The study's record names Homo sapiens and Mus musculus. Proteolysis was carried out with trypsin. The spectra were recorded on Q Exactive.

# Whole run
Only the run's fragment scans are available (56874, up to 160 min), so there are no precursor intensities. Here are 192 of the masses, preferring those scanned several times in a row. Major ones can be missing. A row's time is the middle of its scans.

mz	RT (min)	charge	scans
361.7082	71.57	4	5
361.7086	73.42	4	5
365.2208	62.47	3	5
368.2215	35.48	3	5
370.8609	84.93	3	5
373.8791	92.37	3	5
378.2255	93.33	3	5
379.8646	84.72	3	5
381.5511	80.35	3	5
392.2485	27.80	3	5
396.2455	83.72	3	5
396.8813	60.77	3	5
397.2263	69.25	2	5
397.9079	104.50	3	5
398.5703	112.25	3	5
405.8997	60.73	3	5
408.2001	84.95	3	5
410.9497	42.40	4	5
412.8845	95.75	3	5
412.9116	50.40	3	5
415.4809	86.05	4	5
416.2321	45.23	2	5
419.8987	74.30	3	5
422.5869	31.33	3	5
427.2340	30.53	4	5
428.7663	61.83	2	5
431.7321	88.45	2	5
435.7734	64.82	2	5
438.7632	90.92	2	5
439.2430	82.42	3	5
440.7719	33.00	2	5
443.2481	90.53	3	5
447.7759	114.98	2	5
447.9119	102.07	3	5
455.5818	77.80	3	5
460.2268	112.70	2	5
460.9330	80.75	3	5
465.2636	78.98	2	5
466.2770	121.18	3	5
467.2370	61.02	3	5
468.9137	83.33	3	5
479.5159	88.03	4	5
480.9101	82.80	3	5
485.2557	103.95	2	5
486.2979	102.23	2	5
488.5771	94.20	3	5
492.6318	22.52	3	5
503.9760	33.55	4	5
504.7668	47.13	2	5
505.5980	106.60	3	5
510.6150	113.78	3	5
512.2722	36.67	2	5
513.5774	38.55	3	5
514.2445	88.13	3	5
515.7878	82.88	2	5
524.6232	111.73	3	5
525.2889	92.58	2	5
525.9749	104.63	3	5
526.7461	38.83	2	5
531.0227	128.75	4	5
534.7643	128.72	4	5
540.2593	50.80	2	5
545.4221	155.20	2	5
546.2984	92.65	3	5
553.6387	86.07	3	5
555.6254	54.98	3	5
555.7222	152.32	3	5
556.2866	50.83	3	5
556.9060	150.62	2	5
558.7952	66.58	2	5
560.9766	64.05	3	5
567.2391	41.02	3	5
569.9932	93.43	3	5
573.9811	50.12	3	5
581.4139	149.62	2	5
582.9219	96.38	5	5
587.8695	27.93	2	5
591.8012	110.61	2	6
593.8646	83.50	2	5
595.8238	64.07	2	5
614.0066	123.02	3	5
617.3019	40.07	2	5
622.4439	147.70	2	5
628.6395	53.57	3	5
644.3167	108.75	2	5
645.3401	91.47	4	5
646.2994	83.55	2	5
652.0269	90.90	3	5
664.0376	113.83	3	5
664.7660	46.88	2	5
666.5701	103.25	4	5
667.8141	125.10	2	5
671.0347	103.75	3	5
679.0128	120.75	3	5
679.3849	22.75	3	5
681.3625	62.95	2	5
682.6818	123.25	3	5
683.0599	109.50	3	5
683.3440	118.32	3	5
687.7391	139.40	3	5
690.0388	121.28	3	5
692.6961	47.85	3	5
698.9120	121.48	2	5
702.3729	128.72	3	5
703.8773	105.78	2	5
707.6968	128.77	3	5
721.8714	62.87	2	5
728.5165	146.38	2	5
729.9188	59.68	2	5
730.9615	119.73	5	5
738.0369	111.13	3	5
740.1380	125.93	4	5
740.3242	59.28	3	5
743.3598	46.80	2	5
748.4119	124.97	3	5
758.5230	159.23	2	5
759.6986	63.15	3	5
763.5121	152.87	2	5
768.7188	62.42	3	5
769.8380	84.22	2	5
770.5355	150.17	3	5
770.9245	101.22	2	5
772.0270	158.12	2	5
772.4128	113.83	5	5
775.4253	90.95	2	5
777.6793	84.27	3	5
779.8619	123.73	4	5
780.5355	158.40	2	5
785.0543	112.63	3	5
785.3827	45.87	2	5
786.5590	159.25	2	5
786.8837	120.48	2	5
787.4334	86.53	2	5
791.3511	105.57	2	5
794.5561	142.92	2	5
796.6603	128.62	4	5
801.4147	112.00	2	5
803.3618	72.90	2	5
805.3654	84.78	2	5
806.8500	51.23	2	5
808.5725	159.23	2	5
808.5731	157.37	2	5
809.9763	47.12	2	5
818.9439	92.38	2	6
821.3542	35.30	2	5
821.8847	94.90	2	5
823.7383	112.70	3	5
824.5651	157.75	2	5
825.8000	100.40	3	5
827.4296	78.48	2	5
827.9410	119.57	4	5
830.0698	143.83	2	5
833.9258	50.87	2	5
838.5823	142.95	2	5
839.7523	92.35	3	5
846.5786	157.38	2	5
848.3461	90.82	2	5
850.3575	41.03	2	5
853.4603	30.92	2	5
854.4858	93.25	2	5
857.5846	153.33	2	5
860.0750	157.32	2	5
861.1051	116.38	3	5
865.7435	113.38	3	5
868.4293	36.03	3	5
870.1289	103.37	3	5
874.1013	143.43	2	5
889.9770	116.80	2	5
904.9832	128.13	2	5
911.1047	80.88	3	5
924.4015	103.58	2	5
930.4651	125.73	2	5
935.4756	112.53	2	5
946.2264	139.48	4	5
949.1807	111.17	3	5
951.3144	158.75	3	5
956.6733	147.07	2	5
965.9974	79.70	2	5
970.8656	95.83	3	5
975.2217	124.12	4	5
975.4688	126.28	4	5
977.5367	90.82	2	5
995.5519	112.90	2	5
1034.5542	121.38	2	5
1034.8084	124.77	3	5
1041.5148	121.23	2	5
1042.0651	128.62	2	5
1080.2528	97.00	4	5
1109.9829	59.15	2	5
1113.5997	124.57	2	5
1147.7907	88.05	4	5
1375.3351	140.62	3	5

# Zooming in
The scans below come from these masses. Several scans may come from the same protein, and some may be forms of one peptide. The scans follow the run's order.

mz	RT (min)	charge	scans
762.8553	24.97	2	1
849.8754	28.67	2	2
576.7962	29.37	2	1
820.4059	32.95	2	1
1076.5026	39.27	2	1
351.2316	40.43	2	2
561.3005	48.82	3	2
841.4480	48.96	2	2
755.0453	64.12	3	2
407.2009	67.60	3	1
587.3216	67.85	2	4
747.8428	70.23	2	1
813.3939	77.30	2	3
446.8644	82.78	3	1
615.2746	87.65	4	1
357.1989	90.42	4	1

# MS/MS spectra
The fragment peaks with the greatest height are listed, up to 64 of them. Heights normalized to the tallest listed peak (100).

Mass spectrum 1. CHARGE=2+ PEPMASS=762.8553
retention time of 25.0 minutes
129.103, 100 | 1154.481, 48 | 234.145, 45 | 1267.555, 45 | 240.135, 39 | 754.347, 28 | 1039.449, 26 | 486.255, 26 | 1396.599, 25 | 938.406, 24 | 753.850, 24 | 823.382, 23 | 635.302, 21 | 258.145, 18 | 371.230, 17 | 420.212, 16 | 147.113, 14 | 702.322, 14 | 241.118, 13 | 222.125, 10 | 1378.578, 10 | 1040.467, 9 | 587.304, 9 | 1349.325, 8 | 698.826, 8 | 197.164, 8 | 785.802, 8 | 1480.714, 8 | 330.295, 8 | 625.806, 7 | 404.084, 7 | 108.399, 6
Shortlist:
#1 KEIDTDSTSQGESK [confident, 99%]
Protein: E3 SUMO-protein ligase RanBP2 (RANBP2, P49792)
Peak assignments: y1-H2O = 129.10; y1 = 147.11; y2 = 234.15; b2-H2O = 240.14; b2-NH3 = 241.12; b2 = 258.15; b3 = 371.23; y4 = 420.21; b4 = 486.26; b5 = 587.30; y6 = 635.30; b6 = 702.32; precursor-H2O++ = 753.85; precursor-NH3++ = 754.35; y8 = 823.38; y9 = 938.41; y10 = 1039.45; y11 = 1154.48; y12 = 1267.56; b13 = 1378.58; y13 = 1396.60

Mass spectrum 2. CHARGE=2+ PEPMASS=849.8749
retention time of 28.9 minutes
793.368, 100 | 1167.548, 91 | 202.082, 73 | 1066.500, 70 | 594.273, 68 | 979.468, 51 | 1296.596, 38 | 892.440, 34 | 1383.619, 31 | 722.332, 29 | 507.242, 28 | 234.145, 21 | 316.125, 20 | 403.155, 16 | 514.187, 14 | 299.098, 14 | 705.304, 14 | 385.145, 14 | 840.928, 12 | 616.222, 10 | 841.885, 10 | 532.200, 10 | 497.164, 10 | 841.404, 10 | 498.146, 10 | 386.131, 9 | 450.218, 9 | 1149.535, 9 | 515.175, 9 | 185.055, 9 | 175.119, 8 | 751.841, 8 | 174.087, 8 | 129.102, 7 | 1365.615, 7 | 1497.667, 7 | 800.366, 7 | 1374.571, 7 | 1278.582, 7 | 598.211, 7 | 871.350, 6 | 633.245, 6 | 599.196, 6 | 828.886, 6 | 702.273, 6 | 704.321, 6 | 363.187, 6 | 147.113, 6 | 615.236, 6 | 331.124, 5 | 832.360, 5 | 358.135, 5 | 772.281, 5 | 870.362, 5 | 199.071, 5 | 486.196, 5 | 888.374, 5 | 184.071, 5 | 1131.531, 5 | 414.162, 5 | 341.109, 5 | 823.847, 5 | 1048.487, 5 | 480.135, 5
Shortlist:
#1 SNNSETSSVAQSGSESK [confident, 99%]
Protein: E3 SUMO-protein ligase RanBP2 (RANBP2, P49792) (or a close relative)
Peak assignments: y1-H2O = 129.10; y1 = 147.11; a2 = 174.09; b2-H2O = 184.07; b2-NH3 = 185.06; b2 = 202.08; y2 = 234.15; b3-NH3 = 299.10; b3 = 316.13; internal NSE = 331.12; y3 = 363.19; b4-H2O = 385.15; b4-NH3 = 386.13; b4 = 403.16; y4 = 450.22; y5 = 507.24; b5-H2O = 514.19; b5-NH3 = 515.18; b5 = 532.20; y6 = 594.27; b6-H2O = 615.24; b6-NH3 = 616.22; b6 = 633.25; b7-H2O = 702.27; y7-H2O = 704.32; y7-NH3 = 705.30; y7 = 722.33; y8 = 793.37; b9-H2O = 888.37; y9 = 892.44; y10 = 979.47; y11-H2O = 1048.49; y11 = 1066.50; y12-H2O = 1149.54; y12 = 1167.55; y13-H2O = 1278.58; y13 = 1296.60; y14-H2O = 1365.62; y14 = 1383.62; y15 = 1497.67

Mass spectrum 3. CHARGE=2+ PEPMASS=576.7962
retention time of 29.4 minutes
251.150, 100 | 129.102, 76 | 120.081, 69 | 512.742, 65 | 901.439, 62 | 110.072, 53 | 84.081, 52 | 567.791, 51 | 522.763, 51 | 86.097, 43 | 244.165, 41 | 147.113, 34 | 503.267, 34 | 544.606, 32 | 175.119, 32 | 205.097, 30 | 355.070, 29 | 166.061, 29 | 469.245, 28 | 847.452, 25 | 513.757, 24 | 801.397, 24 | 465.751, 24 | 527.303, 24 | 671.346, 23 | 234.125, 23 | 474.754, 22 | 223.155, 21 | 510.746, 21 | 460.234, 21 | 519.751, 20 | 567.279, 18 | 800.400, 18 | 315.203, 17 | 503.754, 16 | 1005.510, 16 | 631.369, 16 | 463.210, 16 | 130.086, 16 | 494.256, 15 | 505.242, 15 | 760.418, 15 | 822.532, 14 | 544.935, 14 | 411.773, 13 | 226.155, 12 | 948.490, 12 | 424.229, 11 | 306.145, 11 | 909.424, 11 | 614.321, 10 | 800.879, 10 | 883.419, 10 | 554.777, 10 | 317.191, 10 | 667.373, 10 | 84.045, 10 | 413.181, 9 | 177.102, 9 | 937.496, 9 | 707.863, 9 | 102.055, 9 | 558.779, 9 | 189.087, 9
Shortlist:
#1 FGTSETSKAPK [confident, 99%]
Protein: E3 SUMO-protein ligase RanBP2 (RANBP2, P49792)
Peak assignments: imm. E-H2O = 84.05; imm. K-NH3 = 84.08; imm. E = 102.06; imm. F = 120.08; y1-H2O = 129.10; y1-NH3 = 130.09; y1 = 147.11; a2 = 177.10; b2 = 205.10; y2-H2O = 226.16; y2 = 244.17; b3 = 306.15; y3 = 315.20; y8++ = 424.23; y9-H2O++ = 465.75; y9++ = 474.75; y10-H2O++ = 494.26; y10++ = 503.27; precursor-H2O++ = 567.79; y6 = 631.37; y7 = 760.42; y8 = 847.45; b9 = 909.42; y9 = 948.49; y10 = 1005.51

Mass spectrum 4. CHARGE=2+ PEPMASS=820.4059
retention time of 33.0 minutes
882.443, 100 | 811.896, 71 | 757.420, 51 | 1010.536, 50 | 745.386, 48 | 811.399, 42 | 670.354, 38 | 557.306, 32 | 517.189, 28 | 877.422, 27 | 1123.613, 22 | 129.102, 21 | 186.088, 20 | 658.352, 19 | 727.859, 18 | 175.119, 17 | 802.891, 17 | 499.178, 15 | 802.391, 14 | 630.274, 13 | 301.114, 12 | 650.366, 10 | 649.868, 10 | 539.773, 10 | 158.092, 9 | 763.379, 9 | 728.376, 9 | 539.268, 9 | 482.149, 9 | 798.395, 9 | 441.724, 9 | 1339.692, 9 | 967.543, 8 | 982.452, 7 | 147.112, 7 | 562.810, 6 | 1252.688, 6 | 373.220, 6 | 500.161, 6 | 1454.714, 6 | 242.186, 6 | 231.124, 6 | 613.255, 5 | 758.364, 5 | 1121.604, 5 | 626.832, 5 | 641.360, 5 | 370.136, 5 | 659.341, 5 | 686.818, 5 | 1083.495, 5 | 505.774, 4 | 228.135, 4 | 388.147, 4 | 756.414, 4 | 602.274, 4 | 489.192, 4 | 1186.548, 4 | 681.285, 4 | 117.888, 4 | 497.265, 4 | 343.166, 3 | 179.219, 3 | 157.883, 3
Shortlist:
#1 NADSEIKHSTPSPTR [confident, 99%]
Protein: E3 SUMO-protein ligase RanBP2 (RANBP2, P49792)
Peak assignments: a2 = 158.09; y1 = 175.12; b2 = 186.09; internal IK = 242.19; b3 = 301.11; b4-H2O = 370.14; y3 = 373.22; b4 = 388.15; y8++ = 441.72; a5 = 489.19; y9-NH3++ = 497.27; b5-H2O = 499.18; b5-NH3 = 500.16; y9++ = 505.77; b5 = 517.19; y5 = 557.31; a6 = 602.27; b6-NH3 = 613.26; y11++ = 626.83; b6 = 630.27; y6 = 658.35; y12++ = 670.35; y13++ = 727.86; y7 = 745.39; b7 = 758.36; y14++ = 763.38; precursor-H2O++ = 811.40; precursor-NH3++ = 811.90; b8-H2O = 877.42; y8 = 882.44; b9 = 982.45; y9 = 1010.54; b10 = 1083.50; y10 = 1123.61; y12 = 1339.69; y13 = 1454.71

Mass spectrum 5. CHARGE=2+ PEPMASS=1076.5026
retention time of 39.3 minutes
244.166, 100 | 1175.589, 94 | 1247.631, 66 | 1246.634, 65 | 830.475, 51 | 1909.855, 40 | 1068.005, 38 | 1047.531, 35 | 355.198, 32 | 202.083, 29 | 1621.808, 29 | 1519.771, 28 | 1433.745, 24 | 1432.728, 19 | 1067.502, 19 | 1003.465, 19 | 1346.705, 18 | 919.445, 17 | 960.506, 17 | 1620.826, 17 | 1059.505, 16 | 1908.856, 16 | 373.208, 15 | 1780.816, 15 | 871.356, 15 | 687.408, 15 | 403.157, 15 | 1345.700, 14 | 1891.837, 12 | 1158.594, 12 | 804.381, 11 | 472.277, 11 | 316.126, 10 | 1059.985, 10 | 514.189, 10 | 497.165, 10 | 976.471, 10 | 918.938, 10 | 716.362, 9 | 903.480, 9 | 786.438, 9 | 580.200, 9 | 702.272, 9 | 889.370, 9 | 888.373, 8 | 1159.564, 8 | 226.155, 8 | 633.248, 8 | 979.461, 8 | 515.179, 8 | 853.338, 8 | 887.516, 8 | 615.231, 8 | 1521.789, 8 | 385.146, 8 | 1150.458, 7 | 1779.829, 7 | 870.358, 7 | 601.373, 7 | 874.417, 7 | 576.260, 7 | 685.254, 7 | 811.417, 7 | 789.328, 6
Relative to scan 2, the neutral mass is about 453.26 Da heavier. The peaks in common include scan 2's b2, b3, b4 and b6. Shifted by that mass: scan 2's y2 to 687.41 (y6 here), y4 to 903.48 (y8 here), y5 to 960.51 (y9 here), y6 to 1047.53 (y10 here), y7 to 1175.59 (y11 here).
Shortlist:
#1 SNNSETSSVAQSGSESKVEPK [confident, 99%]
Protein: E3 SUMO-protein ligase RanBP2 (RANBP2, P49792) (or a close relative)
Peak assignments: b2 = 202.08; y2-H2O = 226.16; y2 = 244.17; b3 = 316.13; y3-H2O = 355.20; y3 = 373.21; b4-H2O = 385.15; b4 = 403.16; y4 = 472.28; b5-H2O = 514.19; b5-NH3 = 515.18; b6-H2O = 615.23; b6 = 633.25; y6 = 687.41; b7-H2O = 702.27; b9-H2O = 888.37; b9-NH3 = 889.37; y8 = 903.48; y18++ = 918.94; y18++ isotope = 919.45; y9 = 960.51; b20++ = 1003.47; y10 = 1047.53; precursor-H2O++ = 1067.50; precursor-NH3++ = 1068.01; y11 = 1175.59; y12 = 1246.63; y12 isotope = 1247.63; y13 = 1345.70; y13 isotope = 1346.71; y14 = 1432.73; y15 = 1519.77; y16 = 1620.83; b18 = 1779.83; b19-NH3 = 1891.84; b19 = 1908.86

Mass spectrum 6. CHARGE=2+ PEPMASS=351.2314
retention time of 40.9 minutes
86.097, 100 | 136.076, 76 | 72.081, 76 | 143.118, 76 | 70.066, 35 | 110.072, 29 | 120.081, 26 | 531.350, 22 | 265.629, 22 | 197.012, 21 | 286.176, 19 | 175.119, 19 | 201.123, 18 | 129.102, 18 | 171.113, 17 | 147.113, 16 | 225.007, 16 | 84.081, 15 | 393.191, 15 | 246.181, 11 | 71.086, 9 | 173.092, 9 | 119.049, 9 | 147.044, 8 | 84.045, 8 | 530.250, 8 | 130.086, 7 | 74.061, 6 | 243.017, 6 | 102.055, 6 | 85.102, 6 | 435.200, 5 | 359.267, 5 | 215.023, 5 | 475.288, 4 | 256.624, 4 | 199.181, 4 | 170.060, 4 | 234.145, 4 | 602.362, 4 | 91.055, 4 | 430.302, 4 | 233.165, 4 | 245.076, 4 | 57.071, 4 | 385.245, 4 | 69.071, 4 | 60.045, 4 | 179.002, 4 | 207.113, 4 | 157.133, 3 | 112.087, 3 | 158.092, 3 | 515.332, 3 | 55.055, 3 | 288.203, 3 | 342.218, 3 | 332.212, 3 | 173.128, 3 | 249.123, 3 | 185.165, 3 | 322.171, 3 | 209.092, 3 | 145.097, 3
Shortlist:
#1 AVTALVK [confident, 98%]
Protein: Importin-9 (IPO9, Q96P70)
Peak assignments: imm. V = 72.08; imm. T = 74.06; imm. K-NH3 = 84.08; imm. L/I = 86.10; y1-H2O = 129.10; y1-NH3 = 130.09; a2 = 143.12; y1 = 147.11; b2 = 171.11; y2 = 246.18; internal TAL = 286.18; y3 = 359.27; internal VTAL = 385.25; y4 = 430.30; y5 = 531.35

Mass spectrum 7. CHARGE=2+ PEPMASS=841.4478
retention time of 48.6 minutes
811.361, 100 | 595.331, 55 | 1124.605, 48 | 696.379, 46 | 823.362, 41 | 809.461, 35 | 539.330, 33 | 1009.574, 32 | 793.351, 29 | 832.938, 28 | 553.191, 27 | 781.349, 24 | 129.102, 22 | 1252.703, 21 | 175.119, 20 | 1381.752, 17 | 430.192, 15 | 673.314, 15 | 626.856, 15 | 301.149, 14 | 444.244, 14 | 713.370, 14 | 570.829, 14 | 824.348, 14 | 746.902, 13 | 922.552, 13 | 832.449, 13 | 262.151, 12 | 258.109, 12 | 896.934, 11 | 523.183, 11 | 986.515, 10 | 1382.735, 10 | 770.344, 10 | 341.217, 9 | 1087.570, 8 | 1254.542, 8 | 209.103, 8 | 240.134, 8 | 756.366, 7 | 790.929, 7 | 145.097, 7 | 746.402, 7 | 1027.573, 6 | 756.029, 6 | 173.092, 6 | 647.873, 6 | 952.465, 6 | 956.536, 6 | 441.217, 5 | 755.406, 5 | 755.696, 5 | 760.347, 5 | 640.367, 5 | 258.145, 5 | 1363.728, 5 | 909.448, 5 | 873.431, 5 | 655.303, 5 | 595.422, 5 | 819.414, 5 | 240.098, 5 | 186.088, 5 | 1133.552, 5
Shortlist:
#1 TAQEKDSLITPHVSR [confident, 99%]
Protein: E3 SUMO-protein ligase RanBP2 (RANBP2, P49792) (or a close relative)
Peak assignments: a2 = 145.10; b2 = 173.09; y1 = 175.12; internal QE-H2O = 240.10; internal EK-H2O = 240.13; internal QE = 258.11; internal EK = 258.15; y2 = 262.15; b3 = 301.15; b4 = 430.19; internal KDSL = 444.24; y5 = 595.33; y11++ = 626.86; b6-H2O = 655.30; b6 = 673.31; y6 = 696.38; y13-H2O++ = 746.40; y13++ = 755.41; b7 = 760.35; y14++ = 790.93; y7 = 809.46; precursor-H2O++ = 832.45; precursor-NH3++ = 832.94; b8 = 873.43; y8 = 922.55; b9 = 986.52; y9 = 1009.57; b10 = 1087.57; y10 = 1124.61; y11 = 1252.70; y12-H2O = 1363.73; y12 = 1381.75

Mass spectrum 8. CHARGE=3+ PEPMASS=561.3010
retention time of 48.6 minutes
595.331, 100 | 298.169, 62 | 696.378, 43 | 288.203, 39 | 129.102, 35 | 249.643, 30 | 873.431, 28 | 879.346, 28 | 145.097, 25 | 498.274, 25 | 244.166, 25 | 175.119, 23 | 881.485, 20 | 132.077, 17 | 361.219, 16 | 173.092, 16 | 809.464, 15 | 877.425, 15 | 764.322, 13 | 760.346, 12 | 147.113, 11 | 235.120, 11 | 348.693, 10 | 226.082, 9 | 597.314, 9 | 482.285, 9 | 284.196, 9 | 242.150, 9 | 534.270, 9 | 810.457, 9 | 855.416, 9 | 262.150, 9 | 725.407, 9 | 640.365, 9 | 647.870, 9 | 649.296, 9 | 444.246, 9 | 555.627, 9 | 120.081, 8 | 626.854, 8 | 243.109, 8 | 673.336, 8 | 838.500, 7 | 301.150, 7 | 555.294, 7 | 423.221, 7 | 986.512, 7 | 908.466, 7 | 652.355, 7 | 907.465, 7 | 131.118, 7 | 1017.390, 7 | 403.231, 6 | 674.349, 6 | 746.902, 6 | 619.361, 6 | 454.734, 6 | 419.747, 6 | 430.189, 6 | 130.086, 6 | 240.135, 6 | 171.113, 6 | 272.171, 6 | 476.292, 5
Same neutral mass as scan 7, in a different charge state and at about the same time. Shared peaks include scan 7's b8, b9, y1, y2, y5, y6, y7 and y11++.
Shortlist:
#1 TAQEKDSLITPHVSR [confident, 99%]
Protein: E3 SUMO-protein ligase RanBP2 (RANBP2, P49792) (or a close relative)
Peak assignments: a2 = 145.10; b2 = 173.09; y1 = 175.12; internal PH = 235.12; y4++ = 249.64; y2 = 262.15; y5++ = 298.17; b3 = 301.15; y6++ = 348.69; y3 = 361.22; b4 = 430.19; internal KDSL = 444.25; y4 = 498.27; precursor-H2O+++ = 555.29; precursor-NH3+++ = 555.63; y5 = 595.33; y11++ = 626.85; y6 = 696.38; b7 = 760.35; y7 = 809.46; b8-H2O = 855.42; b8 = 873.43; b9 = 986.51

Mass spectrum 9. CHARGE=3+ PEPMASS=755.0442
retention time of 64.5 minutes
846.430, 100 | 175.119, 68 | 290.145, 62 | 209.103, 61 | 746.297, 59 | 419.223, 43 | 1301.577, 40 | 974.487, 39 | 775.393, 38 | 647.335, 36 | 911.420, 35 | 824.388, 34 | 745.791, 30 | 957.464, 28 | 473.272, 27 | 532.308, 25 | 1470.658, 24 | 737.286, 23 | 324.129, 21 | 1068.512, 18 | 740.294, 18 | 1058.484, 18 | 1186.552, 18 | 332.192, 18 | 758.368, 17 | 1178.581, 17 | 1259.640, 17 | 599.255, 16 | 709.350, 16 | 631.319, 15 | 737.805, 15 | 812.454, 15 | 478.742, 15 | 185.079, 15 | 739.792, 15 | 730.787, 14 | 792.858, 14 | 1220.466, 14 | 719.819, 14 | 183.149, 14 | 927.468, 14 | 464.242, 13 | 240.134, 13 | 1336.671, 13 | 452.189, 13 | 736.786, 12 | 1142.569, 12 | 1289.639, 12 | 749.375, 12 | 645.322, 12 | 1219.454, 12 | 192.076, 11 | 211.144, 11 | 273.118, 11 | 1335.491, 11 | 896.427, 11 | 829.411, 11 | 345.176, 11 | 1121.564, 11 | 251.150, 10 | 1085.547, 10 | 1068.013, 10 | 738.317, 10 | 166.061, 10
Shortlist:
#1 KSEKPLEN[+0.9840]GTGFQAQDISGQK [confident, 98%]
Protein: E3 SUMO-protein ligase RanBP2 (RANBP2, P49792)
Peak assignments: internal PL-CO = 183.15; internal PL = 211.14; internal SGQ = 273.12; y3 = 332.19; b3 = 345.18; y4 = 419.22; b8++ = 464.24; b4 = 473.27; y9-H2O++ = 478.74; y5 = 532.31; y12-H2O++ = 631.32; b12++ = 645.32; y6 = 647.34; b13++ = 709.35; precursor-NH3+++ = 749.38; y7-NH3 = 758.37; y7 = 775.39; b7 = 812.45; y8-NH3 = 829.41; y8 = 846.43; b8 = 927.47; y9-NH3 = 957.46; y9 = 974.49; y20++ = 1068.01; b10-NH3 = 1068.51; b10 = 1085.55; y10 = 1121.56; b11 = 1142.57; y11 = 1178.58; b12 = 1289.64

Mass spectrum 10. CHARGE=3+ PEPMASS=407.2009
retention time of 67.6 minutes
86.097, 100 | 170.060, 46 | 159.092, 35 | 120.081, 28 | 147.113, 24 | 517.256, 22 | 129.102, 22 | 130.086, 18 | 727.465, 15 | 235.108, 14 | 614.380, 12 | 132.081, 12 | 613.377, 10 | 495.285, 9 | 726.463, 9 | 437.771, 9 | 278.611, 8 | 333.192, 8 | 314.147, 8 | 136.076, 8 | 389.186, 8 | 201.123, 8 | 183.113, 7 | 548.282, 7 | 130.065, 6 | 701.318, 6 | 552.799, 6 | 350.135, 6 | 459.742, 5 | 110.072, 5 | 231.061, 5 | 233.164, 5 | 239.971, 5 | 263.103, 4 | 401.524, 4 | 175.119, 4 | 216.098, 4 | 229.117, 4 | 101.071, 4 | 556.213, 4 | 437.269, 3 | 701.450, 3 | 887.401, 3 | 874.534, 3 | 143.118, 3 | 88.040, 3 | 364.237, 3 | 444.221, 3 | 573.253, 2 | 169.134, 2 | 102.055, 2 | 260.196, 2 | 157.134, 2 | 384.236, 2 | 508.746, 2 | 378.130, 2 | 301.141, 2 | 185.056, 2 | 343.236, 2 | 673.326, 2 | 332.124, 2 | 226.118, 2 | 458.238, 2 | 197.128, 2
Shortlist:
#1 WDRDVSQWK [confident, 99%]
Protein: E3 SUMO-protein ligase RanBP2 (RANBP2, P49792)
Peak assignments: imm. D = 88.04; imm. Q = 101.07; y1-H2O = 129.10; y1-NH3 = 130.09; y1 = 147.11; imm. W = 159.09; b4-NH3++ = 278.61; y2 = 333.19; precursor-NH3+++ = 401.52; y3-NH3 = 444.22; internal RDVS = 458.24; y7++ = 459.74; y8-NH3++ = 508.75; y8++ = 517.26; y4 = 548.28; b4-NH3 = 556.21; b7 = 887.40

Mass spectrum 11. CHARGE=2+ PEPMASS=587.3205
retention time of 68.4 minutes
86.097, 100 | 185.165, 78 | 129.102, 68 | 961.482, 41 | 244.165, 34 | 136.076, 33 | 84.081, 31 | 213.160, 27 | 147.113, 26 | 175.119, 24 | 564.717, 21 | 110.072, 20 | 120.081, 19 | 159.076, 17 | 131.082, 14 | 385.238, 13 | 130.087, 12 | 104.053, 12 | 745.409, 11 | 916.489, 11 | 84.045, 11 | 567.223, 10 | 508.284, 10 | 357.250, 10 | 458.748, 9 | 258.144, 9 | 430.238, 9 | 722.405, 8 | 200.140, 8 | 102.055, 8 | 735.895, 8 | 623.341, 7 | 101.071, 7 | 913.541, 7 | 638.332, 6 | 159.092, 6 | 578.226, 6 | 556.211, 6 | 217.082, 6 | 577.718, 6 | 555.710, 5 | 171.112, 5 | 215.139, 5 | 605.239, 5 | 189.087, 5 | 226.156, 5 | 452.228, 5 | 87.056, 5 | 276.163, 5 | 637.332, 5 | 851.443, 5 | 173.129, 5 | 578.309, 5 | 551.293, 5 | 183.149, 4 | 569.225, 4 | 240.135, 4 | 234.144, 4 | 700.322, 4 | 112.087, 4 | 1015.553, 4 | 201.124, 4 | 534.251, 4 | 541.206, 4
Shortlist:
#1 SAVGHVFSLEK [fairly confident, 90%]
Protein: Protein virilizer homolog (VIRMA, Q69YN4)
Peak assignments: imm. E-H2O = 84.05; imm. K-NH3 = 84.08; imm. L/I = 86.10; imm. E = 102.06; imm. H = 110.07; imm. F = 120.08; y1-H2O = 129.10; y1-NH3 = 130.09; a2 = 131.08; y1 = 147.11; b2 = 159.08; b3-H2O = 240.14; b3 = 258.14; y7++ = 430.24; b5 = 452.23; y8++ = 458.75; y9++ = 508.28; b6 = 551.29; precursor-H2O++ = 578.31; y5 = 623.34; y6 = 722.41; y8 = 916.49; y9 = 1015.55

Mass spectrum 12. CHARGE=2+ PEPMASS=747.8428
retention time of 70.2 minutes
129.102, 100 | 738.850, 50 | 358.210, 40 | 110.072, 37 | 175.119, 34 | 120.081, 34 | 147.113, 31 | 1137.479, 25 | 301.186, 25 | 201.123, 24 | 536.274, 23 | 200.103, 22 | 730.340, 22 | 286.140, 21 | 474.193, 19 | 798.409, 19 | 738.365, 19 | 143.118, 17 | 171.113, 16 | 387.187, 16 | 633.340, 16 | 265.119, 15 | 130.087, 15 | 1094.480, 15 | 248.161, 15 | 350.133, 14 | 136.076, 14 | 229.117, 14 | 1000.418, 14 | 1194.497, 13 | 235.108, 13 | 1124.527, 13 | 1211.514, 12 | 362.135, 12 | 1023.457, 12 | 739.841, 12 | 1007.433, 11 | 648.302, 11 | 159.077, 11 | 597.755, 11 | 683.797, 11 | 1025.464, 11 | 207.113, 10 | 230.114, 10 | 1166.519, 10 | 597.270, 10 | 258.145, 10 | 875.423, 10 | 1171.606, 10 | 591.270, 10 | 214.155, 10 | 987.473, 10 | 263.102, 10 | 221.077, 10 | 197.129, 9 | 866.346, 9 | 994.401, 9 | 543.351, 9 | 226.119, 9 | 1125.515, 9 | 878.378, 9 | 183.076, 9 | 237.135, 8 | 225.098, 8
Shortlist:
#1 RSDDMFTFHGPGK [fairly confident, 90%]
Protein: E3 SUMO-protein ligase RanBP2 (RANBP2, P49792)
Peak assignments: imm. H = 110.07; imm. F = 120.08; y1-H2O = 129.10; y1-NH3 = 130.09; y1 = 147.11; y3 = 301.19; y4 = 358.21; b4 = 474.19; b10++ = 597.76; precursor-H2O++ = 738.85; b8 = 1000.42; b9 = 1137.48; b10 = 1194.50

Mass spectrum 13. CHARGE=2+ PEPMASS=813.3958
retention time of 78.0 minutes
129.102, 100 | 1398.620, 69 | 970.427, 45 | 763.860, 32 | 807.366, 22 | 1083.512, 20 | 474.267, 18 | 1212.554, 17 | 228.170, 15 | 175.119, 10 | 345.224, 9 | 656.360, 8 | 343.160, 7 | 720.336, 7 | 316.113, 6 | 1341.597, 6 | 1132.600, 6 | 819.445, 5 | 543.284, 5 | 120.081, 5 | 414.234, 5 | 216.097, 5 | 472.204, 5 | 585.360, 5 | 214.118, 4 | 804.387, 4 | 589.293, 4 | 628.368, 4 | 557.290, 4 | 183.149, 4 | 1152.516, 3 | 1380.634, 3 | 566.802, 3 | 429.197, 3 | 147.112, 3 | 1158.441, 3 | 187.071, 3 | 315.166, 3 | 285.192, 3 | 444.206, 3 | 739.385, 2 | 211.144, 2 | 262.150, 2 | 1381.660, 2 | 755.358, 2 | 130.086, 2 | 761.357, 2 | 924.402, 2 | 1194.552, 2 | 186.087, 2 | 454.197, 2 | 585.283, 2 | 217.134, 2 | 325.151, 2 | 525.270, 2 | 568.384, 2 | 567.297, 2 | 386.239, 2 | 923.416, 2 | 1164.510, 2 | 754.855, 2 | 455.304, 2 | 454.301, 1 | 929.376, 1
Shortlist:
#1 VKGEEIYSMDEGIR [confident, 99%]
Protein: Importin-9 (IPO9, Q96P70)
Peak assignments: y1 = 175.12; internal GE = 187.07; b2-NH3 = 211.14; b2 = 228.17; b3 = 285.19; internal KGE = 315.17; internal GEE = 316.11; y3 = 345.22; a4 = 386.24; b4 = 414.23; internal GEEI = 429.20; internal KGEE = 444.21; y4 = 474.27; b5-H2O = 525.27; y5 = 589.29; a6 = 628.37; b6 = 656.36; y6 = 720.34; y13-H2O++ = 754.86; y13-H2O++ isotope = 755.36; y13++ = 763.86; precursor-H2O++ = 804.39; y7 = 807.37; y8 = 970.43; y9 = 1083.51; b10 = 1152.52; y10-H2O = 1194.55; y10 = 1212.55; y11 = 1341.60; y12 = 1398.62

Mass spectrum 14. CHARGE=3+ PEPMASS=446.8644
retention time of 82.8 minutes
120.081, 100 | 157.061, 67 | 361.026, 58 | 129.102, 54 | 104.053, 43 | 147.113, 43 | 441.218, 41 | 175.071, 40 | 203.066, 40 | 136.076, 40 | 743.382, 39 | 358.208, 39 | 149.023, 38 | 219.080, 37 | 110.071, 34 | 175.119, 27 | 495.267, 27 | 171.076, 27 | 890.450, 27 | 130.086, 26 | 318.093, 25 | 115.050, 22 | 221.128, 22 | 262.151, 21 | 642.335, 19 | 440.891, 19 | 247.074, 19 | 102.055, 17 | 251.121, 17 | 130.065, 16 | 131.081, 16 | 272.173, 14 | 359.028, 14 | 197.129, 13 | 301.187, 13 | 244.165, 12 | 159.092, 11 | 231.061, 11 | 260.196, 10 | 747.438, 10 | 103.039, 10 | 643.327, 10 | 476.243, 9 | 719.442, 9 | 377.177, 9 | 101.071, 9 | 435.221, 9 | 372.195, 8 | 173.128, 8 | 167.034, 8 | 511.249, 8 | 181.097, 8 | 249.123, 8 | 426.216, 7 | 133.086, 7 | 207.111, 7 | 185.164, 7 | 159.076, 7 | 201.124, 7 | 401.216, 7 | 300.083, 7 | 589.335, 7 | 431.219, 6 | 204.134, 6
Relative to scan 12, this peptide measures about 156.10 Da lighter. Recurring here: that scan's y1, y3 and y4. Moved by the same mass: scan 12's b4 to 318.09 (b3 here).
Shortlist:
#1 SDDMFTFHGPGK [confident, 99%]
Protein: E3 SUMO-protein ligase RanBP2 (RANBP2, P49792)
Peak assignments: imm. M = 104.05; imm. H = 110.07; imm. F = 120.08; y1-H2O = 129.10; y1-NH3 = 130.09; y1 = 147.11; a2 = 175.07; b2 = 203.07; y2 = 204.13; internal DM-CO = 219.08; internal FT-CO = 221.13; internal DD = 231.06; internal DM = 247.07; internal FT = 249.12; b3-H2O = 300.08; y3 = 301.19; b3 = 318.09; y4 = 358.21; y7++ = 372.20; y5 = 495.27; y9++ = 511.25; y6 = 642.34; y7 = 743.38; y8 = 890.45

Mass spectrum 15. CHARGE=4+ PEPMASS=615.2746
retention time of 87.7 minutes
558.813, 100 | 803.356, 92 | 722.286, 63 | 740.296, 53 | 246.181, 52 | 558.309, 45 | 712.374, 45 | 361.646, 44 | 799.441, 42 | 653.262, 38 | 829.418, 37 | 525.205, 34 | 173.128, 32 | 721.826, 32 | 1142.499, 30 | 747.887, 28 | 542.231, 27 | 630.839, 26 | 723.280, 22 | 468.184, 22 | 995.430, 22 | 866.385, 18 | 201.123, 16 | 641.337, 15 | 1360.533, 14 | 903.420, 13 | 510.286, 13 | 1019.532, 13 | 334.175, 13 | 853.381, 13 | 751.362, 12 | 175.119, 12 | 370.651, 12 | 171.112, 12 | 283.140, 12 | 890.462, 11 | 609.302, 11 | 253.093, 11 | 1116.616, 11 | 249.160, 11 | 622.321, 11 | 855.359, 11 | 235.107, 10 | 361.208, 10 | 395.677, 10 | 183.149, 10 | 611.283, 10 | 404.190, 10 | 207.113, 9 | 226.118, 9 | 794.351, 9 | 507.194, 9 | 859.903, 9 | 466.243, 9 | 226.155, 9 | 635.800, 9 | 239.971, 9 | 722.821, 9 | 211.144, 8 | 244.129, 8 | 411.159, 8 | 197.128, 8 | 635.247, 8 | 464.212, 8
Shortlist:
#1 HDGTGGQSIYGDKFEDENFDVK [confident, 99%]
Protein: E3 SUMO-protein ligase RanBP2 (RANBP2, P49792)
Peak assignments: internal SI-CO = 173.13; internal SI = 201.12; internal DK = 244.13; y2 = 246.18; b2 = 253.09; internal IYG = 334.18; y3 = 361.21; b8-H2O++ = 361.65; b8++ = 370.65; b4 = 411.16; internal YGDK = 464.21; b5 = 468.18; b6-H2O = 507.19; b6 = 525.21; y5 = 622.32; b7-H2O = 635.25; y10++ = 635.80; b7 = 653.26; y12++ = 721.83; b8-H2O = 722.29; b8 = 740.30; y6 = 751.36; y13-H2O++ = 794.35; y13++ = 803.36; b9 = 853.38; y14++ = 859.90; y7 = 866.39; y15++ = 903.42; y8 = 995.43; y9 = 1142.50

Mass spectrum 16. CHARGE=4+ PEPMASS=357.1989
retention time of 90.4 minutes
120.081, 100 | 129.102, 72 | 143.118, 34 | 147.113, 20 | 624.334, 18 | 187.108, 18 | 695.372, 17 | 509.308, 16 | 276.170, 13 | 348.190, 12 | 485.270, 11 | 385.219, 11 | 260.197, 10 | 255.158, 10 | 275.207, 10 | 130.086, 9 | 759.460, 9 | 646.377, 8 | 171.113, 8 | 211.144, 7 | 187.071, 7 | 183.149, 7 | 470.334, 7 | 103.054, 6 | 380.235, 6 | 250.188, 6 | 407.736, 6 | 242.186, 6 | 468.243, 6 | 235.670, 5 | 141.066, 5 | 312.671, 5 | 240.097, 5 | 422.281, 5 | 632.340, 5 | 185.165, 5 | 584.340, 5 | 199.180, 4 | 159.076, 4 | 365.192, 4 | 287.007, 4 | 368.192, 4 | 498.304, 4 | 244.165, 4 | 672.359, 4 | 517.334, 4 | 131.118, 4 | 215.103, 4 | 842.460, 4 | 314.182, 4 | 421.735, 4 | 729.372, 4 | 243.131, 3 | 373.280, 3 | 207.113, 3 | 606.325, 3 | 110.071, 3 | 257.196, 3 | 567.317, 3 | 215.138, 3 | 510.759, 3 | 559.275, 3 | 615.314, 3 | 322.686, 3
Shortlist:
#1 FKLQDVADSFKK [confident, 99%]
Protein: E3 SUMO-protein ligase RanBP2 (RANBP2, P49792) (or a close relative)
Peak assignments: imm. F = 120.08; y1-H2O = 129.10; y1-NH3 = 130.09; internal VA-CO = 143.12; y1 = 147.11; internal AD-CO = 159.08; internal VA = 171.11; internal AD = 187.07; internal DV-CO = 187.11; internal DV = 215.10; internal KL = 242.19; y4++ = 255.16; y2-H2O = 257.20; y2 = 275.21; b2 = 276.17; y5++ = 312.67; y6++ = 348.19; internal KLQD = 485.27; y4 = 509.31; y5-H2O = 606.33; b5-NH3 = 615.31; y5 = 624.33; b5 = 632.34; y6 = 695.37

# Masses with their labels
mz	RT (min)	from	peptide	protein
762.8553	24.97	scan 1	KEIDTDSTSQGESK	RANBP2
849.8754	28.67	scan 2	SNNSETSSVAQSGSESK	RANBP2 (or a close relative)
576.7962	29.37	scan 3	FGTSETSKAPK	RANBP2
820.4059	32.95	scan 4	NADSEIKHSTPSPTR	RANBP2
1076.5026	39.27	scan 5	SNNSETSSVAQSGSESKVEPK	RANBP2 (or a close relative)
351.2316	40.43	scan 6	AVTALVK	IPO9
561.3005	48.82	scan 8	TAQEKDSLITPHVSR	RANBP2 (or a close relative)
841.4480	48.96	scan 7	TAQEKDSLITPHVSR	RANBP2 (or a close relative)
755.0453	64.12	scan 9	KSEKPLEN[+0.9840]GTGFQAQDISGQK	RANBP2
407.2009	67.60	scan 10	WDRDVSQWK	RANBP2
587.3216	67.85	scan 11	SAVGHVFSLEK	VIRMA
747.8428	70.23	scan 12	RSDDMFTFHGPGK	RANBP2
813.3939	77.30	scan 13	VKGEEIYSMDEGIR	IPO9
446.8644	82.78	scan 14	SDDMFTFHGPGK	RANBP2
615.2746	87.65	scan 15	HDGTGGQSIYGDKFEDENFDVK	RANBP2
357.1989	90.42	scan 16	FKLQDVADSFKK	RANBP2 (or a close relative)

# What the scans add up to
- Scans 1, 2, 3, 4, 5, 7, 8, 9, 10, 12, 14, 15 and 16: 12 peptides of E3 SUMO-protein ligase RanBP2 (RANBP2, P49792). These scans cover residues 770-784, 1127-1139, 1586-1596, 1911-1931, 2423-2434, 2441-2455, 2555-2575, 2823-2836, 2943-2951 and 3130-3151 of its 3224 residues. 4 of the peptides could also come from a close relative.
- Scans 6 and 13: 2 peptides of Importin-9 (IPO9, Q96P70). These scans cover residues 271-277 and 883-896 of its 1041 residues.